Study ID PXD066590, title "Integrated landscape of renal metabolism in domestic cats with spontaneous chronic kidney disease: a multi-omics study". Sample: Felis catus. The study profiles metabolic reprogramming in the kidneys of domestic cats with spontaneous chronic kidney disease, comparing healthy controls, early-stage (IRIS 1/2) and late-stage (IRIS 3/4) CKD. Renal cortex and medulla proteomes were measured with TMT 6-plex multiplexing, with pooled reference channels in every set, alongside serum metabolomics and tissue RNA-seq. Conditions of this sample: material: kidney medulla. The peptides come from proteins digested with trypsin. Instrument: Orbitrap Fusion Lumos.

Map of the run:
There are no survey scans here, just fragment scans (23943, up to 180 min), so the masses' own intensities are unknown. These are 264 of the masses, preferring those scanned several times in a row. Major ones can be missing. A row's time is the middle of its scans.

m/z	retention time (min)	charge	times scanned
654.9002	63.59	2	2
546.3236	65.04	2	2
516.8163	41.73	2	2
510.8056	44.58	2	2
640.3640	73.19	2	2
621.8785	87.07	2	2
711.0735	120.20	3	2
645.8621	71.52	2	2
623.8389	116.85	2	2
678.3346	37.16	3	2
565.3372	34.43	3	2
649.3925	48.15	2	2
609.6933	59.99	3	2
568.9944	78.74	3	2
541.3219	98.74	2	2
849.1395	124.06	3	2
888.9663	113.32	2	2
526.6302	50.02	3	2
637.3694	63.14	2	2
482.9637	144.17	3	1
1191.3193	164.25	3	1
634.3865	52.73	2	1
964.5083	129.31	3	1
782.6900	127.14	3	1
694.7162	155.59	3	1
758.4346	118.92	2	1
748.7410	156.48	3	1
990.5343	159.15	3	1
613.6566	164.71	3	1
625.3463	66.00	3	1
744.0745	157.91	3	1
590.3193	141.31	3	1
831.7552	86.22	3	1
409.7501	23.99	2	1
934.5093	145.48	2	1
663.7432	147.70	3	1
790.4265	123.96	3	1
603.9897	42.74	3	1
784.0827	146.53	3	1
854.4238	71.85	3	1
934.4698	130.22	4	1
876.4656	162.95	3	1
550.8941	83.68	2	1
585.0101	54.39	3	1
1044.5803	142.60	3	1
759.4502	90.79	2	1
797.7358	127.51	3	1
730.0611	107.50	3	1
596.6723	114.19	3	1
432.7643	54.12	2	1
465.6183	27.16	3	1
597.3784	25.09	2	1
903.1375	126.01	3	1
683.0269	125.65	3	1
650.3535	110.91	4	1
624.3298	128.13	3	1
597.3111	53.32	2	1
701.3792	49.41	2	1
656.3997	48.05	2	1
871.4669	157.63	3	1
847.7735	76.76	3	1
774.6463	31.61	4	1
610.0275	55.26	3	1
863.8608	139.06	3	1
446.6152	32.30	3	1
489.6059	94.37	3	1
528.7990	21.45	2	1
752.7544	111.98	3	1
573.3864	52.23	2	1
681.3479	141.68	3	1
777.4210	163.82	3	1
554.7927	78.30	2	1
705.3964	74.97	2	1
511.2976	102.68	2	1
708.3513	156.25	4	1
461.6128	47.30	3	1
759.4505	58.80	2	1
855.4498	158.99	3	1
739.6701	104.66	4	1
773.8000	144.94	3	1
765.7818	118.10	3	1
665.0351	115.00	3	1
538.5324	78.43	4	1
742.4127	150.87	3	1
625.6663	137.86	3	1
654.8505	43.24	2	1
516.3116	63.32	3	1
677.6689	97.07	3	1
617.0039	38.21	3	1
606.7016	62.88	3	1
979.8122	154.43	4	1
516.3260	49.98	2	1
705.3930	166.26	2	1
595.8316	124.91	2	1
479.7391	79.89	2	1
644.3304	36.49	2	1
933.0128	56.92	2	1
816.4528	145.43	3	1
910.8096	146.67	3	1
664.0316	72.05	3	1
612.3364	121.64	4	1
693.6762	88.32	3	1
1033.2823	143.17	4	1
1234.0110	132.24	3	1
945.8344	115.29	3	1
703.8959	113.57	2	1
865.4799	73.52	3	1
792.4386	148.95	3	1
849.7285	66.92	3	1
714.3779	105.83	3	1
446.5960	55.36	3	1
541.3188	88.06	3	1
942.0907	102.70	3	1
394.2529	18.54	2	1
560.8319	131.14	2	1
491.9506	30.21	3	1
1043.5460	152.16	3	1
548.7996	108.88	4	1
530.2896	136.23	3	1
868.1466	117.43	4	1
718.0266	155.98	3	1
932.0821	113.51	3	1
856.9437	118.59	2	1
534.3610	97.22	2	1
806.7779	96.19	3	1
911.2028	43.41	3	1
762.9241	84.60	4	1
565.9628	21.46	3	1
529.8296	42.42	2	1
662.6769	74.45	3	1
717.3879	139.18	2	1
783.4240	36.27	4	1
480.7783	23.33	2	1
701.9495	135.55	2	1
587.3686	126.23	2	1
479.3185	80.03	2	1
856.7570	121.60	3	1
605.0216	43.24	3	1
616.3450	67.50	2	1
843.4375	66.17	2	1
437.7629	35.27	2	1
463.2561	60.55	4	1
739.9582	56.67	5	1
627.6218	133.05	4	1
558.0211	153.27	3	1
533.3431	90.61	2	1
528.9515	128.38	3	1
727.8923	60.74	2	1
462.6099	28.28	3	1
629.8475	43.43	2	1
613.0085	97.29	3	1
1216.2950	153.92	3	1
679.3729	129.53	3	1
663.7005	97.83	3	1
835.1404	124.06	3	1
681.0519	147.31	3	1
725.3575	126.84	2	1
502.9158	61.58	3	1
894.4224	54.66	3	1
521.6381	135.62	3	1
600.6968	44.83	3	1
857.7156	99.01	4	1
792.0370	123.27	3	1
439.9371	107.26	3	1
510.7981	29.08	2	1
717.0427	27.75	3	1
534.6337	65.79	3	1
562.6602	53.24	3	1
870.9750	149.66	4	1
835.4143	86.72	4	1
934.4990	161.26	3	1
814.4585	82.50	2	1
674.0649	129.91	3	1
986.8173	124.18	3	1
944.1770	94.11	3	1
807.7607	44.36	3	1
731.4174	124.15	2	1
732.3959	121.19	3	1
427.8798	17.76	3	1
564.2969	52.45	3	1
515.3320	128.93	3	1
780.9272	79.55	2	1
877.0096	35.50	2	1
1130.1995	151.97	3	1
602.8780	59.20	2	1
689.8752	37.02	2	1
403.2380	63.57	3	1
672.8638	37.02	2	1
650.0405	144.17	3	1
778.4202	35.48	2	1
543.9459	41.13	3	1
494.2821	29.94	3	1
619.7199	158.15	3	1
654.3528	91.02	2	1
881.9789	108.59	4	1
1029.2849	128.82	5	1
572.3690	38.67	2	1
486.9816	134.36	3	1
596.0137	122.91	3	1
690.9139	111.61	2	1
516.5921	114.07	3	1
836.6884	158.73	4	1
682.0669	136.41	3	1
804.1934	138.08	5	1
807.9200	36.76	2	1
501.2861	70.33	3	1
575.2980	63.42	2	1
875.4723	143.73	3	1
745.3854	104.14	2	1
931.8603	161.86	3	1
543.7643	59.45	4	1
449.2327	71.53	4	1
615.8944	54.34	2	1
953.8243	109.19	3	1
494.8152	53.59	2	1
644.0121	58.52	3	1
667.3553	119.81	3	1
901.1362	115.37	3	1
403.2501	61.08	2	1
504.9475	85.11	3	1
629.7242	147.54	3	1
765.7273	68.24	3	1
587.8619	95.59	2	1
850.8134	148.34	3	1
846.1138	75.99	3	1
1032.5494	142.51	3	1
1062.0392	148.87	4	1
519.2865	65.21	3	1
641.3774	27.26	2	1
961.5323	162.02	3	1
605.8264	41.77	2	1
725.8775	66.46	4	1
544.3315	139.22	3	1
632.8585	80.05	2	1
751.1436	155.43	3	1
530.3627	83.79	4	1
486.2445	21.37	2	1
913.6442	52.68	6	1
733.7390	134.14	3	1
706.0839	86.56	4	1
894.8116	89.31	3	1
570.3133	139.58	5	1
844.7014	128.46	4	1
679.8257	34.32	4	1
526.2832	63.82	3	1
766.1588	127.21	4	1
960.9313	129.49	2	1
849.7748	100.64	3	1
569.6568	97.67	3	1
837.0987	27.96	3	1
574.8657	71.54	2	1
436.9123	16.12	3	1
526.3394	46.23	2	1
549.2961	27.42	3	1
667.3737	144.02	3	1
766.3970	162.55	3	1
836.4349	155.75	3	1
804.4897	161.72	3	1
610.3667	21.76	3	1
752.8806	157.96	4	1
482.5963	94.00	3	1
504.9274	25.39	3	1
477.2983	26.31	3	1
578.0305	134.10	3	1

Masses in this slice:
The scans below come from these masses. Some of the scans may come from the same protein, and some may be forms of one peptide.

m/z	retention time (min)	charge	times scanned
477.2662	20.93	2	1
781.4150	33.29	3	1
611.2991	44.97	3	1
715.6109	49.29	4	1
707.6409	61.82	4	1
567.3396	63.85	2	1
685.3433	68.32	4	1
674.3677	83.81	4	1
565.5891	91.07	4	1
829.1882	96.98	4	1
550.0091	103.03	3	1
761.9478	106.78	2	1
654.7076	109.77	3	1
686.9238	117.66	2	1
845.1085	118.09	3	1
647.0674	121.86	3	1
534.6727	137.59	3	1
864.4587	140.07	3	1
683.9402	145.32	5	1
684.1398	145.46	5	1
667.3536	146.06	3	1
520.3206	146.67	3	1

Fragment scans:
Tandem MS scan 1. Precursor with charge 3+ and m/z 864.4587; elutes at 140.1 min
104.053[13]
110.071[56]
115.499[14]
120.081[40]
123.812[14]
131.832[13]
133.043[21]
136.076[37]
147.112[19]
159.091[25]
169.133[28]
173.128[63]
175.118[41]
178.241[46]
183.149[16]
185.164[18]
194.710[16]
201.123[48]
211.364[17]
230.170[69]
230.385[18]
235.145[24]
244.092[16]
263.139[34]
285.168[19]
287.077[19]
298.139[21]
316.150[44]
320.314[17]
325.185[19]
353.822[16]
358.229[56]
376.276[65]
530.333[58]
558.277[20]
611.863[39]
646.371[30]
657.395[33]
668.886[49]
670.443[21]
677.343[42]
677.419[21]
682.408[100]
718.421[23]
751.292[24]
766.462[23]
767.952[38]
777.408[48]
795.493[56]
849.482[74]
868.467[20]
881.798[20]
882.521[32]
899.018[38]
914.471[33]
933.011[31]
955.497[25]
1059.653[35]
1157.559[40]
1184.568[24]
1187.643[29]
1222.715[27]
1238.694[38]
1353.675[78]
Best candidate: [TMT6plex]-QPNIISQLDPVNEHMLNMIR (high, 99%)
Protein: RNA helicase (DHX9, A0ABI7WE28)
Peak annotations:
104.053  immonium M
110.071  immonium H
175.118  y1
230.170  intact tag
325.185  internal-PNI
358.229  b1
646.371  y5
677.343  y11^2
682.408  b4
777.408  y6
795.493  b5
882.521  b6
914.471  y7
1157.559  y9
1238.694  b9
1353.675  y11

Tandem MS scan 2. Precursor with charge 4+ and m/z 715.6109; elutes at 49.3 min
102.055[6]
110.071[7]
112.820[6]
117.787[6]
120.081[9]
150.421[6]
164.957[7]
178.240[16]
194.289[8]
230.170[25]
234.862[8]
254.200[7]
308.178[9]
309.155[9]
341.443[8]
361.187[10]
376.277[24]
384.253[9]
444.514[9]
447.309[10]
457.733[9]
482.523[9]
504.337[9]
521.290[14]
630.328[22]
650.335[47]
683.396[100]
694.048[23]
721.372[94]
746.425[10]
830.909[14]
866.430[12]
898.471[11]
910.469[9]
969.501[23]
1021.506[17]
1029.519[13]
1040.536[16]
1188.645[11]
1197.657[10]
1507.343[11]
Best candidate: [TMT6plex]-YQEAPPNVANNTGPHAASC[Carbamidomethyl]FGAK[TMT6plex] (high, 99%)
Protein: Catenin delta 1 (CTNND1, A0ABI8A073)
Peak annotations:
102.055  immonium E
110.071  immonium H
120.081  immonium F
230.170  intact tag
309.155  internal-PPN
376.277  y1
447.309  y2
504.337  y3
521.290  b2
650.335  b3
721.372  b4
830.909  y14^2
866.430  y15^2
898.471  y6
969.501  y7
1021.506  y18^2
1029.519  b7
1040.536  y8

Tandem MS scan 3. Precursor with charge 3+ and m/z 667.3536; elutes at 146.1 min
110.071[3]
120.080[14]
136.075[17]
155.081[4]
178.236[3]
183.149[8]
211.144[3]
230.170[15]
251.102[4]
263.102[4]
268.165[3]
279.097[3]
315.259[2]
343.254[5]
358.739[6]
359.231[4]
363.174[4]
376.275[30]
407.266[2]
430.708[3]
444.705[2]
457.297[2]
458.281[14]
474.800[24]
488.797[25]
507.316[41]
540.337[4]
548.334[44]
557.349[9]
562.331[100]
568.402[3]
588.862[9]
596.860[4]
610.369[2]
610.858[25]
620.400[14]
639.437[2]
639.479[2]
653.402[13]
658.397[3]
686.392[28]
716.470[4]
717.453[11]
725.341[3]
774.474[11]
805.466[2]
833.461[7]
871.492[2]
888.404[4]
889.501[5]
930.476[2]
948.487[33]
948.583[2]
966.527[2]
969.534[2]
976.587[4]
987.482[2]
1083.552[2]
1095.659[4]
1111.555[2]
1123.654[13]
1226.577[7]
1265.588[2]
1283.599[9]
Best candidate: [TMT6plex]-IDVEFDYDGPLMK[TMT6plex] (high, 99%)
Protein: 4-aminobutyrate aminotransferase, mitochondrial (ABAT, A0ABI7WQ92)
Peak annotations:
120.080  immonium F
136.075  immonium Y
155.081  internal-GP
183.149  internal-PL-28
211.144  internal-PL
230.170  intact tag
251.102  internal-DY-28
263.102  internal-FD
268.165  internal-GPL
279.097  internal-DY
315.259  a1
343.254  b1
359.231  y4^2
376.275  y1
458.281  b2
507.316  y2
557.349  b3
620.400  y3
658.397  a4
686.392  b4
717.453  y4
774.474  y5
805.466  a5
833.461  b5
871.492  y6-18
889.501  y6
930.476  b6-18
948.487  b6
1083.552  a7
1111.555  b7
1226.577  b8
1265.588  b9-18
1283.599  b9

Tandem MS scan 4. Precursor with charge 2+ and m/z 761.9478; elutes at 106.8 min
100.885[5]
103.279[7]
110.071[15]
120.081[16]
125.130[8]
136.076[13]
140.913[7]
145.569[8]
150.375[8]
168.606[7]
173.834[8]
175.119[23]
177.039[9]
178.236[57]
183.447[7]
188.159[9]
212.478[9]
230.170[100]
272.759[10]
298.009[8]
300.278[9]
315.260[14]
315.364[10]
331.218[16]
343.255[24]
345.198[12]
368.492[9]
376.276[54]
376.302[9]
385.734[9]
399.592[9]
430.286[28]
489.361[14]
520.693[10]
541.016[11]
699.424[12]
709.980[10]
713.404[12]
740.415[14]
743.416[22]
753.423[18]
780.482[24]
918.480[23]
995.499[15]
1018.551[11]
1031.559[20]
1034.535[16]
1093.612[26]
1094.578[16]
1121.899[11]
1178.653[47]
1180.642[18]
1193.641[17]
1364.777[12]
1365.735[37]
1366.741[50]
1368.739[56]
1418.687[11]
Best candidate: [TMT6plex]-LSPTDGSFLK[TMT6plex] (high, 99%)
Protein: Utrophin (UTRN, A0ABI7X2K6)
Peak annotations:
120.081  immonium F
230.170  intact tag
315.260  a1
343.255  b1
376.276  y1
430.286  b2
489.361  y2
743.416  b5
780.482  y5
1034.535  b8
1093.612  y8
1180.642  y9

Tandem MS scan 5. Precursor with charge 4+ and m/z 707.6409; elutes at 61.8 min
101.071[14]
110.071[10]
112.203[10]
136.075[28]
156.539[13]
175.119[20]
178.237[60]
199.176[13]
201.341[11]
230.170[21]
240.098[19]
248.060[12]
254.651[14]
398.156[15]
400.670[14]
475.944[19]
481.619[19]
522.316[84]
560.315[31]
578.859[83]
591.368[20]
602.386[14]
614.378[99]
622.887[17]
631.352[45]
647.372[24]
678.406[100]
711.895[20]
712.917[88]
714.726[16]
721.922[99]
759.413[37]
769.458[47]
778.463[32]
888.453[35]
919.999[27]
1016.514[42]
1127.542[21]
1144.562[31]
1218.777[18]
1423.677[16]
Best candidate: [TMT6plex]-K[TMT6plex]EQAQLAQSLQQQEQASQGLR (high, 99%)
Protein: Nuclear mitotic apparatus protein 1 N-terminal hook domain-containing protein (NUMA1, A0ABI8A9V2)
Peak annotations:
101.071  immonium Q
175.119  y1
230.170  intact tag
522.316  b5^2
560.315  y5
578.859  b6^2
614.378  b7^2
631.352  y6
678.406  b8^2
712.917  b9-18^2
721.922  b9^2
759.413  y7
769.458  b10-18^2
778.463  b10^2
888.453  y8
1016.514  y9
1127.542  y10-17
1144.562  y10

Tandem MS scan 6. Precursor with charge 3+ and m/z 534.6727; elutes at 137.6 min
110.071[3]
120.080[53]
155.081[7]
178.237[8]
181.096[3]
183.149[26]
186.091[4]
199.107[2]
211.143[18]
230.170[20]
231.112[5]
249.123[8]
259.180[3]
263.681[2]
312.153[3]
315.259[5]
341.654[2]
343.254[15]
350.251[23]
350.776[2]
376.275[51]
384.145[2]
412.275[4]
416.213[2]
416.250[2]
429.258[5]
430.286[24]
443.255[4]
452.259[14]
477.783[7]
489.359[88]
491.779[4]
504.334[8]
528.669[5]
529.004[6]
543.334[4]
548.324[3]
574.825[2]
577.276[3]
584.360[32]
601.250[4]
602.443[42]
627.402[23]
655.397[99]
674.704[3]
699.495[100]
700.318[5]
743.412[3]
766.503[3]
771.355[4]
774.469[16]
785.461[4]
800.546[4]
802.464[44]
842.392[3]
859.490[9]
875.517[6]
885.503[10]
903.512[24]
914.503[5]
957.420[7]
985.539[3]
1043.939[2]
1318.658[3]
Best candidate: [TMT6plex]-ISPGAFTPLLK[TMT6plex] (high, 99%)
Protein: Decorin (DCN, A0ABI7XAI6)
Peak annotations:
120.080  immonium F
155.081  internal-PG
181.096  internal-TP-18
183.149  internal-PL-28
199.107  internal-TP
211.143  internal-PL
230.170  intact tag
231.112  internal-FT-18
249.123  internal-FT
315.259  a1
343.254  b1
350.251  y4^2
376.275  y1
412.275  b2-18
430.286  b2
489.359  y2
528.669  parent-18^3
529.004  parent-18^3+i
584.360  b4
602.443  y3
627.402  a5
655.397  b5
699.495  y4
774.469  a6
800.546  y5
802.464  b6
875.517  a7
885.503  b7-18
903.512  b7

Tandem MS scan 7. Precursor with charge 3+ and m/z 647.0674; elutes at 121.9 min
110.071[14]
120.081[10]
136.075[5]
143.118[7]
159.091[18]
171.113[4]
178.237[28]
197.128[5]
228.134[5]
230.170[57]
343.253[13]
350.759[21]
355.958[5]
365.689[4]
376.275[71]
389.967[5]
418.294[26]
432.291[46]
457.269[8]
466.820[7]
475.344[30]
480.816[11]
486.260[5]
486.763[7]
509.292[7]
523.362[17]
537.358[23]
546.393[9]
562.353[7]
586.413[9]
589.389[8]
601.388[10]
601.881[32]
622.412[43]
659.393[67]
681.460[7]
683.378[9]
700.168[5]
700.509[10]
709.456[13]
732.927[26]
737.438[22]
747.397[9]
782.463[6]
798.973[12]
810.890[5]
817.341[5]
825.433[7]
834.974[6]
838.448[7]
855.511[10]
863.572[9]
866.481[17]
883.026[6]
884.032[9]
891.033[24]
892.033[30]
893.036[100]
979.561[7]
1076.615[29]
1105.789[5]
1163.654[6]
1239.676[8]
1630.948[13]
Best candidate: [TMT6plex]-LK[TMT6plex]YPLEDFVK[TMT6plex] (high, 99%)
Protein: 4-aminobutyrate aminotransferase, mitochondrial (ABAT, A0ABI7WQ92)
Peak annotations:
120.081  immonium F
136.075  immonium Y
230.170  intact tag
343.253  b1
350.759  b2^2
376.275  y1
432.291  b3^2
475.344  y2
480.816  b4^2
537.358  b5^2
601.881  b6^2
622.412  y3
659.393  b7^2
700.509  b2
732.927  b8^2
737.438  y4
782.463  b9^2
798.973  y9^2
863.572  b3
866.481  y5
979.561  y6
1076.615  y7
1239.676  y8

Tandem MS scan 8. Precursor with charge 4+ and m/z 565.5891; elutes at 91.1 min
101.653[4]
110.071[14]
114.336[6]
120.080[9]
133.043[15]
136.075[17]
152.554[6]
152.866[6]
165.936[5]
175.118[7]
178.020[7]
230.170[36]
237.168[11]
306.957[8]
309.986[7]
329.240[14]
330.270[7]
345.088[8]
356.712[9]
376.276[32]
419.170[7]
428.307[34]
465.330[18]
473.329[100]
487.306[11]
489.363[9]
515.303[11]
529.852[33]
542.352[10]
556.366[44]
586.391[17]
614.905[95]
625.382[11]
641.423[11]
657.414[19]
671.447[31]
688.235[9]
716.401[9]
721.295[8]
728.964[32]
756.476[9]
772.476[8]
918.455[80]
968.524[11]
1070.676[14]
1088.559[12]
Best candidate: [TMT6plex]-VVQC[Carbamidomethyl]SDLGLEK[TMT6plex]VPK[TMT6plex] (high, 99%)
Protein: Decorin (DCN, A0ABI7XAI6)
Peak annotations:
133.043  immonium C(cam)
230.170  intact tag
237.168  y2^2
329.240  b1
376.276  y1
428.307  b2
465.330  y4^2
473.329  y2
487.306  internal-EK[TMT6plex]
529.852  y5^2
556.366  b3
586.391  y6^2
614.905  y7^2
657.414  internal-GLEK[TMT6plex]
671.447  y8^2
716.401  b4
728.964  y9^2
772.476  y10^2
918.455  b6
1088.559  b8

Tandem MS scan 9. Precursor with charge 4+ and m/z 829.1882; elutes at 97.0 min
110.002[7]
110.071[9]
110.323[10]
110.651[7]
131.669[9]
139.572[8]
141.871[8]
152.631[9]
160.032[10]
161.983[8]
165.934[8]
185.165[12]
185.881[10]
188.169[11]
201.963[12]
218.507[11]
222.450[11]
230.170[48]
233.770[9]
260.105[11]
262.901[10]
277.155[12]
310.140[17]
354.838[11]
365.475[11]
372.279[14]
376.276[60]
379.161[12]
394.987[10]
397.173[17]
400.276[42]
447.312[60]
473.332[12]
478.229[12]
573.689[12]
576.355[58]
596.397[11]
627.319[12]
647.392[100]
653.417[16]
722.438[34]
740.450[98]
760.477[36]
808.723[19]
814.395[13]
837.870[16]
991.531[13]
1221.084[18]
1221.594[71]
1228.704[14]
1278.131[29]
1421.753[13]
Best candidate: [TMT6plex]-GLPVGSPPDSVVSPHHTSEDSELIAEAK[TMT6plex] (fairly high, 90%)
Protein: Utrophin (UTRN, A0ABI7X2K6)
Peak annotations:
110.071  immonium H
230.170  intact tag
310.140  internal-PPD
372.279  a2
376.276  y1
397.173  internal-SPPD
400.276  b2
447.312  y2
576.355  y3
596.397  b4
647.392  y4
653.417  b5
722.438  b6-18
740.450  b6
760.477  y5
814.395  b22^3
1221.084  b22^2

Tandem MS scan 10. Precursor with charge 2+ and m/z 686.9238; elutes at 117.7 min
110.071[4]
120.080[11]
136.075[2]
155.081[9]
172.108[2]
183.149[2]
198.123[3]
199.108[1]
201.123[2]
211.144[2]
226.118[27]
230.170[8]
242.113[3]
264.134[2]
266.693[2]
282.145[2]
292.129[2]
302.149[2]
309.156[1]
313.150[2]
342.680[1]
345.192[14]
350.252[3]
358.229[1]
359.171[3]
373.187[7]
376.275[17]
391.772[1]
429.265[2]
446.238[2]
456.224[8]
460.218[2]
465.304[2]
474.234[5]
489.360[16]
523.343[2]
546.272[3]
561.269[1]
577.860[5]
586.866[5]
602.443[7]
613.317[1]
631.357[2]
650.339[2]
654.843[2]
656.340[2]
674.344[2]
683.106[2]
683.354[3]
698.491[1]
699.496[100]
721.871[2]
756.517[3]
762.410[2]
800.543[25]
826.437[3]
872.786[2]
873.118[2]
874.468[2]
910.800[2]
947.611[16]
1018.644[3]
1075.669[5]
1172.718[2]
Compared with scan 6, this peptide measures about 229.16 Da lighter. The peaks in common include scan 6's y1, y2, y3, y4 and y5. Shifted by that mass: that scan's b2 to 201.123, b7 to 674.344.
Best candidate: ISPGAFTPLLK[TMT6plex] (high, 99%)
Protein: Decorin (DCN, A0ABI7XAI6)
Peak annotations:
120.080  immonium F
155.081  internal-PG
183.149  internal-PL-28
199.108  internal-TP
201.123  b2
211.144  internal-PL
226.118  internal-PGA
230.170  intact tag
242.113  internal-SPG
313.150  internal-SPGA
373.187  internal-PGAF
376.275  y1
391.772  y5-18^2
465.304  y6-18^2
474.234  internal-PGAFT
489.360  y2
577.860  y9-18^2
586.866  y9^2
602.443  y3
656.340  b7-18
674.344  b7
699.496  y4
800.543  y5
947.611  y6
1018.644  y7
1075.669  y8
1172.718  y9

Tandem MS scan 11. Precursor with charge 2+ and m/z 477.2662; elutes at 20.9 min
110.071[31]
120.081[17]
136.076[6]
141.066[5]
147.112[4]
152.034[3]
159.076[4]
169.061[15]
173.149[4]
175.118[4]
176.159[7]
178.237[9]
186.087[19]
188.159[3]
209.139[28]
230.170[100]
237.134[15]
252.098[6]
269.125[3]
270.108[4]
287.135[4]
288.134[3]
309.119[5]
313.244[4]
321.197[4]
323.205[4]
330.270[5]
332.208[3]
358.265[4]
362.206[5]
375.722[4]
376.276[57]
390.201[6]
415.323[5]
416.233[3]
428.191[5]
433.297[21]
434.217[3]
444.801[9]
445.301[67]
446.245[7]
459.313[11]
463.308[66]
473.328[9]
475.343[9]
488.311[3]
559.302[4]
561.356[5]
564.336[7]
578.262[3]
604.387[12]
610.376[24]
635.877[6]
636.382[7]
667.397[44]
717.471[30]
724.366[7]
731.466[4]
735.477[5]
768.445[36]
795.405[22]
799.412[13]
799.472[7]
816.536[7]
Best candidate: GQTGFSK[TMT6plex] (high, 98%)
Protein: 4-aminobutyrate aminotransferase, mitochondrial (ABAT, A0ABI7WQ92)
Peak annotations:
120.081  immonium F
141.066  internal-TG-18
159.076  internal-TG
169.061  b2-17
186.087  b2
230.170  intact tag
269.125  b3-18
270.108  b3-17
287.135  b3
358.265  y1-18
375.722  y5-18^2
376.276  y1
445.301  y2-18
463.308  y2
578.262  b6
610.376  y3
667.397  y4
768.445  y5

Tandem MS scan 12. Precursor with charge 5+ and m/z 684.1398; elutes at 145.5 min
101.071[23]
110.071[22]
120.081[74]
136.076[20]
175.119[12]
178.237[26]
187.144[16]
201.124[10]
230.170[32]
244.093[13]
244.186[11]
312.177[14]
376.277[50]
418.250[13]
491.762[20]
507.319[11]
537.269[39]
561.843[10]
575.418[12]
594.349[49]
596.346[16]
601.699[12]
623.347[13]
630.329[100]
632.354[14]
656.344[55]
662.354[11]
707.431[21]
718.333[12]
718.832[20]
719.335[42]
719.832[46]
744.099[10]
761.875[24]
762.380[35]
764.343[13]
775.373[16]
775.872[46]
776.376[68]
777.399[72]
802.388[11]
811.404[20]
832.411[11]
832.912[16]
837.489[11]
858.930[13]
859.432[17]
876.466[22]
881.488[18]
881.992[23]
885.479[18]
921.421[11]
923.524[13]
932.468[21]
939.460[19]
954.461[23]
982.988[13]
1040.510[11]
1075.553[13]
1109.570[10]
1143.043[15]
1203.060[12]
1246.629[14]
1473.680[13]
Best candidate: [TMT6plex]-STPDFVQQGFDTFLGHYHAVQQELEHR isolated at M+1 (high, 99%)
Protein: Utrophin (UTRN, A0ABI7X2K6)
Peak annotations:
101.071  immonium Q
110.071  immonium H
120.081  immonium F
136.076  immonium Y
175.119  y1
230.170  intact tag
312.177  y2
418.250  b2
630.329  b4
777.399  b5
802.388  y13^2
811.404  y6
858.930  y14^2
859.432  y14^2+i
876.466  b6
932.468  y15^2
939.460  y7
982.988  y16^2
1040.510  y17^2
1109.570  y9
1246.629  y10

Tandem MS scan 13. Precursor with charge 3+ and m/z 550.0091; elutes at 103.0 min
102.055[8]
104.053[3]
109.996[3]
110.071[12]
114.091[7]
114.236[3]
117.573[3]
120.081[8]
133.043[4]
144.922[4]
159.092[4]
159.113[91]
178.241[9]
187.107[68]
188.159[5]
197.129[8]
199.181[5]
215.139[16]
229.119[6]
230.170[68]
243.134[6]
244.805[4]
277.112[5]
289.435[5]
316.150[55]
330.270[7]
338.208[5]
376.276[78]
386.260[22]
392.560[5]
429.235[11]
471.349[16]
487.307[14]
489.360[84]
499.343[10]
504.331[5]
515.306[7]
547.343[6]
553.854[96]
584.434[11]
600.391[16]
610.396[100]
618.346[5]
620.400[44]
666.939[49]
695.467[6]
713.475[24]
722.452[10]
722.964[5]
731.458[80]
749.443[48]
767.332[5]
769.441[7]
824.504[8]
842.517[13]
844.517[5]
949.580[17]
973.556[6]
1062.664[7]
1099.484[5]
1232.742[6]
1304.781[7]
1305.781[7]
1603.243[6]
Best candidate: SVEILK[TMT6plex]EMIK[TMT6plex] (high, 99%)
Protein: Pyruvate kinase PKM (PKM, P11979)
Peak annotations:
102.055  immonium E
104.053  immonium M
159.113  a2
187.107  b2
215.139  internal-EI-28
229.119  internal-VE
230.170  intact tag
243.134  internal-EI
316.150  b3
376.276  y1
429.235  b4
471.349  y2-18
487.307  internal-K[TMT6plex]E
489.360  y2
553.854  y5^2
584.434  internal-ILK[TMT6plex]
600.391  internal-LK[TMT6plex]E
610.396  y6^2
618.346  internal-K[TMT6plex]EM
620.400  y3
666.939  y7^2
713.475  internal-EILK[TMT6plex]
722.452  y8-18^2
731.458  y8^2
749.443  y4
824.504  parent^2

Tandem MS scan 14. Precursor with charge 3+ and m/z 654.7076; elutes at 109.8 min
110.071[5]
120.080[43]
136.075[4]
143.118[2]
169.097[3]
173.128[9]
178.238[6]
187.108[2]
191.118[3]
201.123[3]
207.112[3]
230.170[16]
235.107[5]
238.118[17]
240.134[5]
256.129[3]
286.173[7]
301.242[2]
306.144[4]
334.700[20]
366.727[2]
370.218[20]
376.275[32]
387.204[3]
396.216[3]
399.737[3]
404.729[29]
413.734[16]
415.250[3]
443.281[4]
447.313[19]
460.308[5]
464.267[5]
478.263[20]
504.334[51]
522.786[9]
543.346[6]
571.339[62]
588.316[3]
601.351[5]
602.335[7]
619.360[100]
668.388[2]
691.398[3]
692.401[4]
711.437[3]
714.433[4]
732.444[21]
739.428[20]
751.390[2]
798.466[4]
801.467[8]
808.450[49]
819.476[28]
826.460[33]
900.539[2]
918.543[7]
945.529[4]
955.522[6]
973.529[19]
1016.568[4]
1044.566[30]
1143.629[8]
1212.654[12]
Best candidate: unknown

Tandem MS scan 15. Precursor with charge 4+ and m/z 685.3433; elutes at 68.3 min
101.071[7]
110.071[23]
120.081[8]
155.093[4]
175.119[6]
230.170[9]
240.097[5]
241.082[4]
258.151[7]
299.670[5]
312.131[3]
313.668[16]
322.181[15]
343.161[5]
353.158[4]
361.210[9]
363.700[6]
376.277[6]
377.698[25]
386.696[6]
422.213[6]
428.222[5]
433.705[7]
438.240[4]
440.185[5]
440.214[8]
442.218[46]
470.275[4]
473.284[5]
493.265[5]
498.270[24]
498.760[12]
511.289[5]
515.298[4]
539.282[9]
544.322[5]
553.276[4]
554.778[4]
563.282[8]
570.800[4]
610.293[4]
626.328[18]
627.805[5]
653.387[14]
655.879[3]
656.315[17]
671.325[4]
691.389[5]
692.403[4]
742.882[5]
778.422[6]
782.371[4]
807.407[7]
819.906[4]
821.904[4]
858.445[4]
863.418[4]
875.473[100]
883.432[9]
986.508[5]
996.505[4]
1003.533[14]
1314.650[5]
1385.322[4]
Best candidate: [TMT6plex]-MHQQELEEGISSHQPSFAALNR (high, 99%)
Protein: Utrophin (UTRN, A0ABI7X2K6)
Peak annotations:
101.071  immonium Q
110.071  immonium H
120.081  immonium F
175.119  y1
230.170  intact tag
312.131  internal-SSH
313.668  b3^2
353.158  internal-SHQ
361.210  b1
377.698  b4^2
433.705  b5-17^2
438.240  y8^2
442.218  b5^2
470.275  a2
473.284  y4
493.265  y9-18^2
498.270  b2
498.760  b6^2
544.322  y5
563.282  b7^2
570.800  y10^2
626.328  b3
627.805  b8^2
656.315  b9^2
691.389  y6
742.882  y14^2
778.422  y7
807.407  y15^2
858.445  y8-17
863.418  y16-17^2
875.473  y8
883.432  b5
986.508  y9-17
996.505  b6
1003.533  y9
1314.650  y12

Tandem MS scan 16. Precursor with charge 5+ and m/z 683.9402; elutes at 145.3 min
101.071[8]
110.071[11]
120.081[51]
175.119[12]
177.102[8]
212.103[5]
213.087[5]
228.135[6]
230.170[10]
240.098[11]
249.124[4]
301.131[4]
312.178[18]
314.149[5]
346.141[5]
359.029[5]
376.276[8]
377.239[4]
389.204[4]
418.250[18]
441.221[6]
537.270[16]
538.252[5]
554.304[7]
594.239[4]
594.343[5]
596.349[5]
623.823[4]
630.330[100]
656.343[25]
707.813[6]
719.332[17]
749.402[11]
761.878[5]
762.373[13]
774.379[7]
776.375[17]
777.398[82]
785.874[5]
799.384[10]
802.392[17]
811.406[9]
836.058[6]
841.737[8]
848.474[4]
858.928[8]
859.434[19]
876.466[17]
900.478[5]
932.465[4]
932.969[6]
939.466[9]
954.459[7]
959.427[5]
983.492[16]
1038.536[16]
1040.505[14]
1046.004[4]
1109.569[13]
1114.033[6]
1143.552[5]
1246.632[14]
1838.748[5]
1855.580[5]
Best candidate: [TMT6plex]-STPDFVQQGFDTFLGHYHAVQQELEHR (high, 99%)
Protein: Utrophin (UTRN, A0ABI7X2K6)
Peak annotations:
101.071  immonium Q
110.071  immonium H
120.081  immonium F
175.119  y1
213.087  internal-PD
228.135  internal-VQ
230.170  intact tag
249.124  internal-TF
301.131  internal-HY
312.178  y2
418.250  b2
441.221  y3
554.304  y4
623.823  y10^2
630.330  b4
749.402  a5
777.398  b5
802.392  y13^2
811.406  y6
848.474  a6
858.928  y14^2
876.466  b6
932.465  y15^2
932.969  y15^2+i
939.466  y7
1038.536  y8
1040.505  y17^2
1109.569  y9
1114.033  y18^2
1246.632  y10

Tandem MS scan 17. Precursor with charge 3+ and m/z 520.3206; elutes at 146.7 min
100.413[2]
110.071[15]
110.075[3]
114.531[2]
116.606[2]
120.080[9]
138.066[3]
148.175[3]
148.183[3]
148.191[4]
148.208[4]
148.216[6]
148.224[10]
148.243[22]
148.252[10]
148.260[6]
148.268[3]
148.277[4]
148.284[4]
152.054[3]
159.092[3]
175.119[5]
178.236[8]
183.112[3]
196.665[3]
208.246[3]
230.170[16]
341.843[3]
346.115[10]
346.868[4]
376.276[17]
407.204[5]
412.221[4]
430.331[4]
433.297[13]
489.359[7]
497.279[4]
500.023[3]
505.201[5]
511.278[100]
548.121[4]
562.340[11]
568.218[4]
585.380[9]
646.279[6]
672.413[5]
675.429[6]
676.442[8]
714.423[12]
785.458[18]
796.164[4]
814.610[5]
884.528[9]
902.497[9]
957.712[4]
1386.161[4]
Best candidate: [TMT6plex]-ELLEAVLEGK[TMT6plex] (high, 99%)
Protein: Cingulin (CGN, A0ABI8AER9)
Peak annotations:
230.170  intact tag
376.276  y1
433.297  y2
562.340  y3
585.380  b3
675.429  y4
714.423  b4
785.458  b5
884.528  b6

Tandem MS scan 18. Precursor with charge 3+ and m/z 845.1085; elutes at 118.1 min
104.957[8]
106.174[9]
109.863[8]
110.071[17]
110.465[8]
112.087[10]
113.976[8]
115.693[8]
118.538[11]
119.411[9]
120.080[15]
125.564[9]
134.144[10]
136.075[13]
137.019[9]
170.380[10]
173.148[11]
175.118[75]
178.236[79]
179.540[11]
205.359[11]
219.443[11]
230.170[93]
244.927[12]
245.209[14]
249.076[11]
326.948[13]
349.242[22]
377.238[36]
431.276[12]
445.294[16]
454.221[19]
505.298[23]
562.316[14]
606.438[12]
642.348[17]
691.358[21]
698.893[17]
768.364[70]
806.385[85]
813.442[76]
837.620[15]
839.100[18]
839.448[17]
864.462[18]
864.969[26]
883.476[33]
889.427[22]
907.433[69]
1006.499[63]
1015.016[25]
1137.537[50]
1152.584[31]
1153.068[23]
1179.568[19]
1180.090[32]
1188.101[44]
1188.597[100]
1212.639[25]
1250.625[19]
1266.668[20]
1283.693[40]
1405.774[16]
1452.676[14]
Best candidate: [TMT6plex]-FQGEDTVMIASK[TMT6plex]PYAFDR (high, 99%)
Protein: Kinesin-like protein (KIF5B, A0ABI7ZCH8)
Peak annotations:
112.087  immonium R-17
120.080  immonium F
136.075  immonium Y
175.118  y1
230.170  intact tag
349.242  a1
377.238  b1
445.294  internal-SK[TMT6plex]
505.298  b2
562.316  b3
642.348  y9^2
691.358  b4
698.893  y10^2
768.364  y6
806.385  b5
839.100  parent-18^3
864.462  y13^2
864.969  y13^2+i
883.476  b12^2
889.427  b6-18
907.433  b6
1006.499  b7
1015.016  y16^2
1137.537  b8
1250.625  b9
1266.668  y9-17
1283.693  y9

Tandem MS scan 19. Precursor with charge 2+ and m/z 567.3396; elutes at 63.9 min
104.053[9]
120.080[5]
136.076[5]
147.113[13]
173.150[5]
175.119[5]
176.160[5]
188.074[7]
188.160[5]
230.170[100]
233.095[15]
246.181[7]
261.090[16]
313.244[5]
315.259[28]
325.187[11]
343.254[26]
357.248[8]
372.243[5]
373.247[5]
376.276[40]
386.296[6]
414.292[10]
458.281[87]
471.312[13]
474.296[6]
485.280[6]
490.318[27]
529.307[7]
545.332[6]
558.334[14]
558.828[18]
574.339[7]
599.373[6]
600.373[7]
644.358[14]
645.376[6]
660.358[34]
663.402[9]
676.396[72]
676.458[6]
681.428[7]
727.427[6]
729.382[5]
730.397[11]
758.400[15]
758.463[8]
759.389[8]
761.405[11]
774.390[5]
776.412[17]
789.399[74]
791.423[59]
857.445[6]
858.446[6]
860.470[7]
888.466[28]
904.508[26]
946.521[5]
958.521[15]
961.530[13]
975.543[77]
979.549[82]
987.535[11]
Best candidate: no reliable match

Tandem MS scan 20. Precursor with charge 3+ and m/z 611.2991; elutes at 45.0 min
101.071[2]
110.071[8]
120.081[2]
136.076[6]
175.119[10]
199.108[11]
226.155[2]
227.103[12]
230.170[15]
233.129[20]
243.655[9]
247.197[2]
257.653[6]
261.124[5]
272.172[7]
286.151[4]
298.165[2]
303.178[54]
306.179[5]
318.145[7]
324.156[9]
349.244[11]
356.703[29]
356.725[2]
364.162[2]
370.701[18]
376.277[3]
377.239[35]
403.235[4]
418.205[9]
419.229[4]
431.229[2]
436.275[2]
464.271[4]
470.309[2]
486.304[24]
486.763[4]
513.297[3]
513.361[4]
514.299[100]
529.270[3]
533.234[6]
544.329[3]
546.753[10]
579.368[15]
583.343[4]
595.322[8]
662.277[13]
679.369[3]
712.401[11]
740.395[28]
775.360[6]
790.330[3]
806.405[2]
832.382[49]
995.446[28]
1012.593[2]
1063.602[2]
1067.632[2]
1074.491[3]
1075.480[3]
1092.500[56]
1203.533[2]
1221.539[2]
Best candidate: [TMT6plex]-FHPEPYGLEDDQR (high, 99%)
Protein: Catenin delta 1 (CTNND1, A0ABI8A073)
Peak annotations:
101.071  immonium Q
110.071  immonium H
120.081  immonium F
136.076  immonium Y
175.119  y1
199.108  internal-PE-28
227.103  internal-PE
230.170  intact tag
233.129  internal-PY-28
257.653  b2^2
261.124  internal-PY
286.151  y2-17
303.178  y2
306.179  b3^2
318.145  internal-PYG
324.156  internal-PEP
349.244  a1
364.162  internal-HPE
370.701  b4^2
377.239  b1
418.205  y3
419.229  b5^2
431.229  internal-PYGL
486.304  a2
514.299  b2
529.270  b7^2
533.234  y4
546.753  y9^2
662.277  y5
712.401  a4
740.395  b4
775.360  y6
832.382  y7
995.446  y8
1074.491  y9-18
1075.480  y9-17
1092.500  y9
1203.533  y10-18
1221.539  y10

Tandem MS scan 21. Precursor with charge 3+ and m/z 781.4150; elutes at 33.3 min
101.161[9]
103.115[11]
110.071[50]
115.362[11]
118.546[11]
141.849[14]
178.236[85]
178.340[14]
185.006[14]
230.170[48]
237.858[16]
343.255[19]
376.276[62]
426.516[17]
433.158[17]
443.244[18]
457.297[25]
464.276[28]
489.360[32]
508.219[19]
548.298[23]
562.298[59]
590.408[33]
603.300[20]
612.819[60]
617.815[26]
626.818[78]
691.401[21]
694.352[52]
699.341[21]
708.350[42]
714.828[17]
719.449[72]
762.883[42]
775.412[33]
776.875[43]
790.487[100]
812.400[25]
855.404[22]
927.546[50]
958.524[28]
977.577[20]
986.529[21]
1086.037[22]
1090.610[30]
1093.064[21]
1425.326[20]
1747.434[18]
Best candidate: [TMT6plex]-LNFSHGTHEYHAETIK[TMT6plex] (high, 99%)
Protein: Pyruvate kinase PKM (PKM, P11979)
Peak annotations:
110.071  immonium H
230.170  intact tag
343.255  b1
376.276  y1
443.244  b6^2
457.297  b2
464.276  y6^2
489.360  y2
562.298  b8^2
590.408  y3
617.815  b9-18^2
626.818  b9^2
691.401  b4
699.341  b10-18^2
708.350  b10^2
719.449  y4
775.412  parent-18^3
776.875  b11^2
790.487  y5
812.400  b12^2
927.546  y6
986.529  b7
1090.610  y7

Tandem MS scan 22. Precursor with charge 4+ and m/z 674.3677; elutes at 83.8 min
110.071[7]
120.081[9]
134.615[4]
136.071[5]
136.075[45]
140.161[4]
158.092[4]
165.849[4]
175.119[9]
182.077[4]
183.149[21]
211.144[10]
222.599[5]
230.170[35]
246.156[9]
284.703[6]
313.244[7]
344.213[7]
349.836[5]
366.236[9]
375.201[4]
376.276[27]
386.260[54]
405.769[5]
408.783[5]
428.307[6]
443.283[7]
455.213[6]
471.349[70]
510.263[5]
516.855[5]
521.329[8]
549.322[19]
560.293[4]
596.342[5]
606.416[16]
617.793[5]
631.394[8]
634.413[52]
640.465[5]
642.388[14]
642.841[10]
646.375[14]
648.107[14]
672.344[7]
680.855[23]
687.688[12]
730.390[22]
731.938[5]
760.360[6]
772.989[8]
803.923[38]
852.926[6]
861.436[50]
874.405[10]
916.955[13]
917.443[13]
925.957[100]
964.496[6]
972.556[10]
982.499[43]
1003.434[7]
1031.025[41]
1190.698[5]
Best candidate: LK[TMT6plex]YPLEDFVK[TMT6plex]ENQQEEAR (high, 99%)
Protein: 4-aminobutyrate aminotransferase, mitochondrial (ABAT, A0ABI7WQ92)
Peak annotations:
120.081  immonium F
136.075  immonium Y
158.092  y1-17
175.119  y1
183.149  internal-PL-28
211.144  internal-PL
230.170  intact tag
246.156  y2
366.236  b4^2
375.201  y3
455.213  internal-PLED
471.349  b2
521.329  internal-K[TMT6plex]Y
606.416  a3
634.413  b3
672.344  y9-17^2
680.855  y9^2
687.688  y15^3
730.390  y10^2
760.360  y6
803.923  y11^2
852.926  y12-17^2
861.436  y12^2
874.405  y7
916.955  y13-18^2
917.443  y13-17^2
925.957  y13^2
982.499  y14^2
1031.025  y15^2

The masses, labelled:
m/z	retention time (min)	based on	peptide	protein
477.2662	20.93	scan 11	GQTGFSK[TMT6plex]	ABAT
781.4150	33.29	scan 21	[TMT6plex]-LNFSHGTHEYHAETIK[TMT6plex]	PKM
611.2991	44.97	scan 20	[TMT6plex]-FHPEPYGLEDDQR	CTNND1
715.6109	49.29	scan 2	[TMT6plex]-YQEAPPNVANNTGPHAASC[Carbamidomethyl]FGAK[TMT6plex]	CTNND1
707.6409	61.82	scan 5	[TMT6plex]-K[TMT6plex]EQAQLAQSLQQQEQASQGLR	NUMA1
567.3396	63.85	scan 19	no label	-
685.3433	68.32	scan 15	[TMT6plex]-MHQQELEEGISSHQPSFAALNR	UTRN
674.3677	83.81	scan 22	LK[TMT6plex]YPLEDFVK[TMT6plex]ENQQEEAR	ABAT
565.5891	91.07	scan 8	[TMT6plex]-VVQC[Carbamidomethyl]SDLGLEK[TMT6plex]VPK[TMT6plex]	DCN
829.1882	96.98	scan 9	[TMT6plex]-GLPVGSPPDSVVSPHHTSEDSELIAEAK[TMT6plex]	UTRN
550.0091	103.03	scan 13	SVEILK[TMT6plex]EMIK[TMT6plex]	PKM
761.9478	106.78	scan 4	[TMT6plex]-LSPTDGSFLK[TMT6plex]	UTRN
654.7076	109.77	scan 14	no label	-
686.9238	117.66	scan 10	ISPGAFTPLLK[TMT6plex]	DCN
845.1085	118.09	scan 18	[TMT6plex]-FQGEDTVMIASK[TMT6plex]PYAFDR	KIF5B
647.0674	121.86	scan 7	[TMT6plex]-LK[TMT6plex]YPLEDFVK[TMT6plex]	ABAT
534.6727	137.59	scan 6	[TMT6plex]-ISPGAFTPLLK[TMT6plex]	DCN
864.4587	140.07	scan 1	[TMT6plex]-QPNIISQLDPVNEHMLNMIR	DHX9
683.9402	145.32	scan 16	[TMT6plex]-STPDFVQQGFDTFLGHYHAVQQELEHR	UTRN
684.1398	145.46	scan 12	[TMT6plex]-STPDFVQQGFDTFLGHYHAVQQELEHR isolated at M+1	UTRN
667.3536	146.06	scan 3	[TMT6plex]-IDVEFDYDGPLMK[TMT6plex]	ABAT
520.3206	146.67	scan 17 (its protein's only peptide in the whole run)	[TMT6plex]-ELLEAVLEGK[TMT6plex]	CGN (rests on one peptide)

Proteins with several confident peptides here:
- Scans 2 and 20: 2 peptides of Catenin delta 1 (CTNND1, A0ABI8A073). These scans cover residues 251-263 and 576-598 of its 914 residues.
- Scans 3, 7, 11 and 22: 4 peptides of 4-aminobutyrate aminotransferase, mitochondrial (ABAT, A0ABI7WQ92). These scans cover residues 35-47, 185-191 and 251-268 of its 500 residues.
- Scans 4, 9, 12, 15 and 16: 4 peptides of Utrophin (UTRN, A0ABI7X2K6). These scans cover residues 873-899, 2020-2041, 2050-2059 and 3296-3323 of its 3436 residues.
- Scans 6, 8 and 10: 2 peptides of Decorin (DCN, A0ABI7XAI6). These scans cover residues 65-78 and 121-131 of its 360 residues.
- Scans 13 and 21: 2 peptides of Pyruvate kinase PKM (PKM, P11979). These scans cover residues 57-66 and 74-89 of its 531 residues.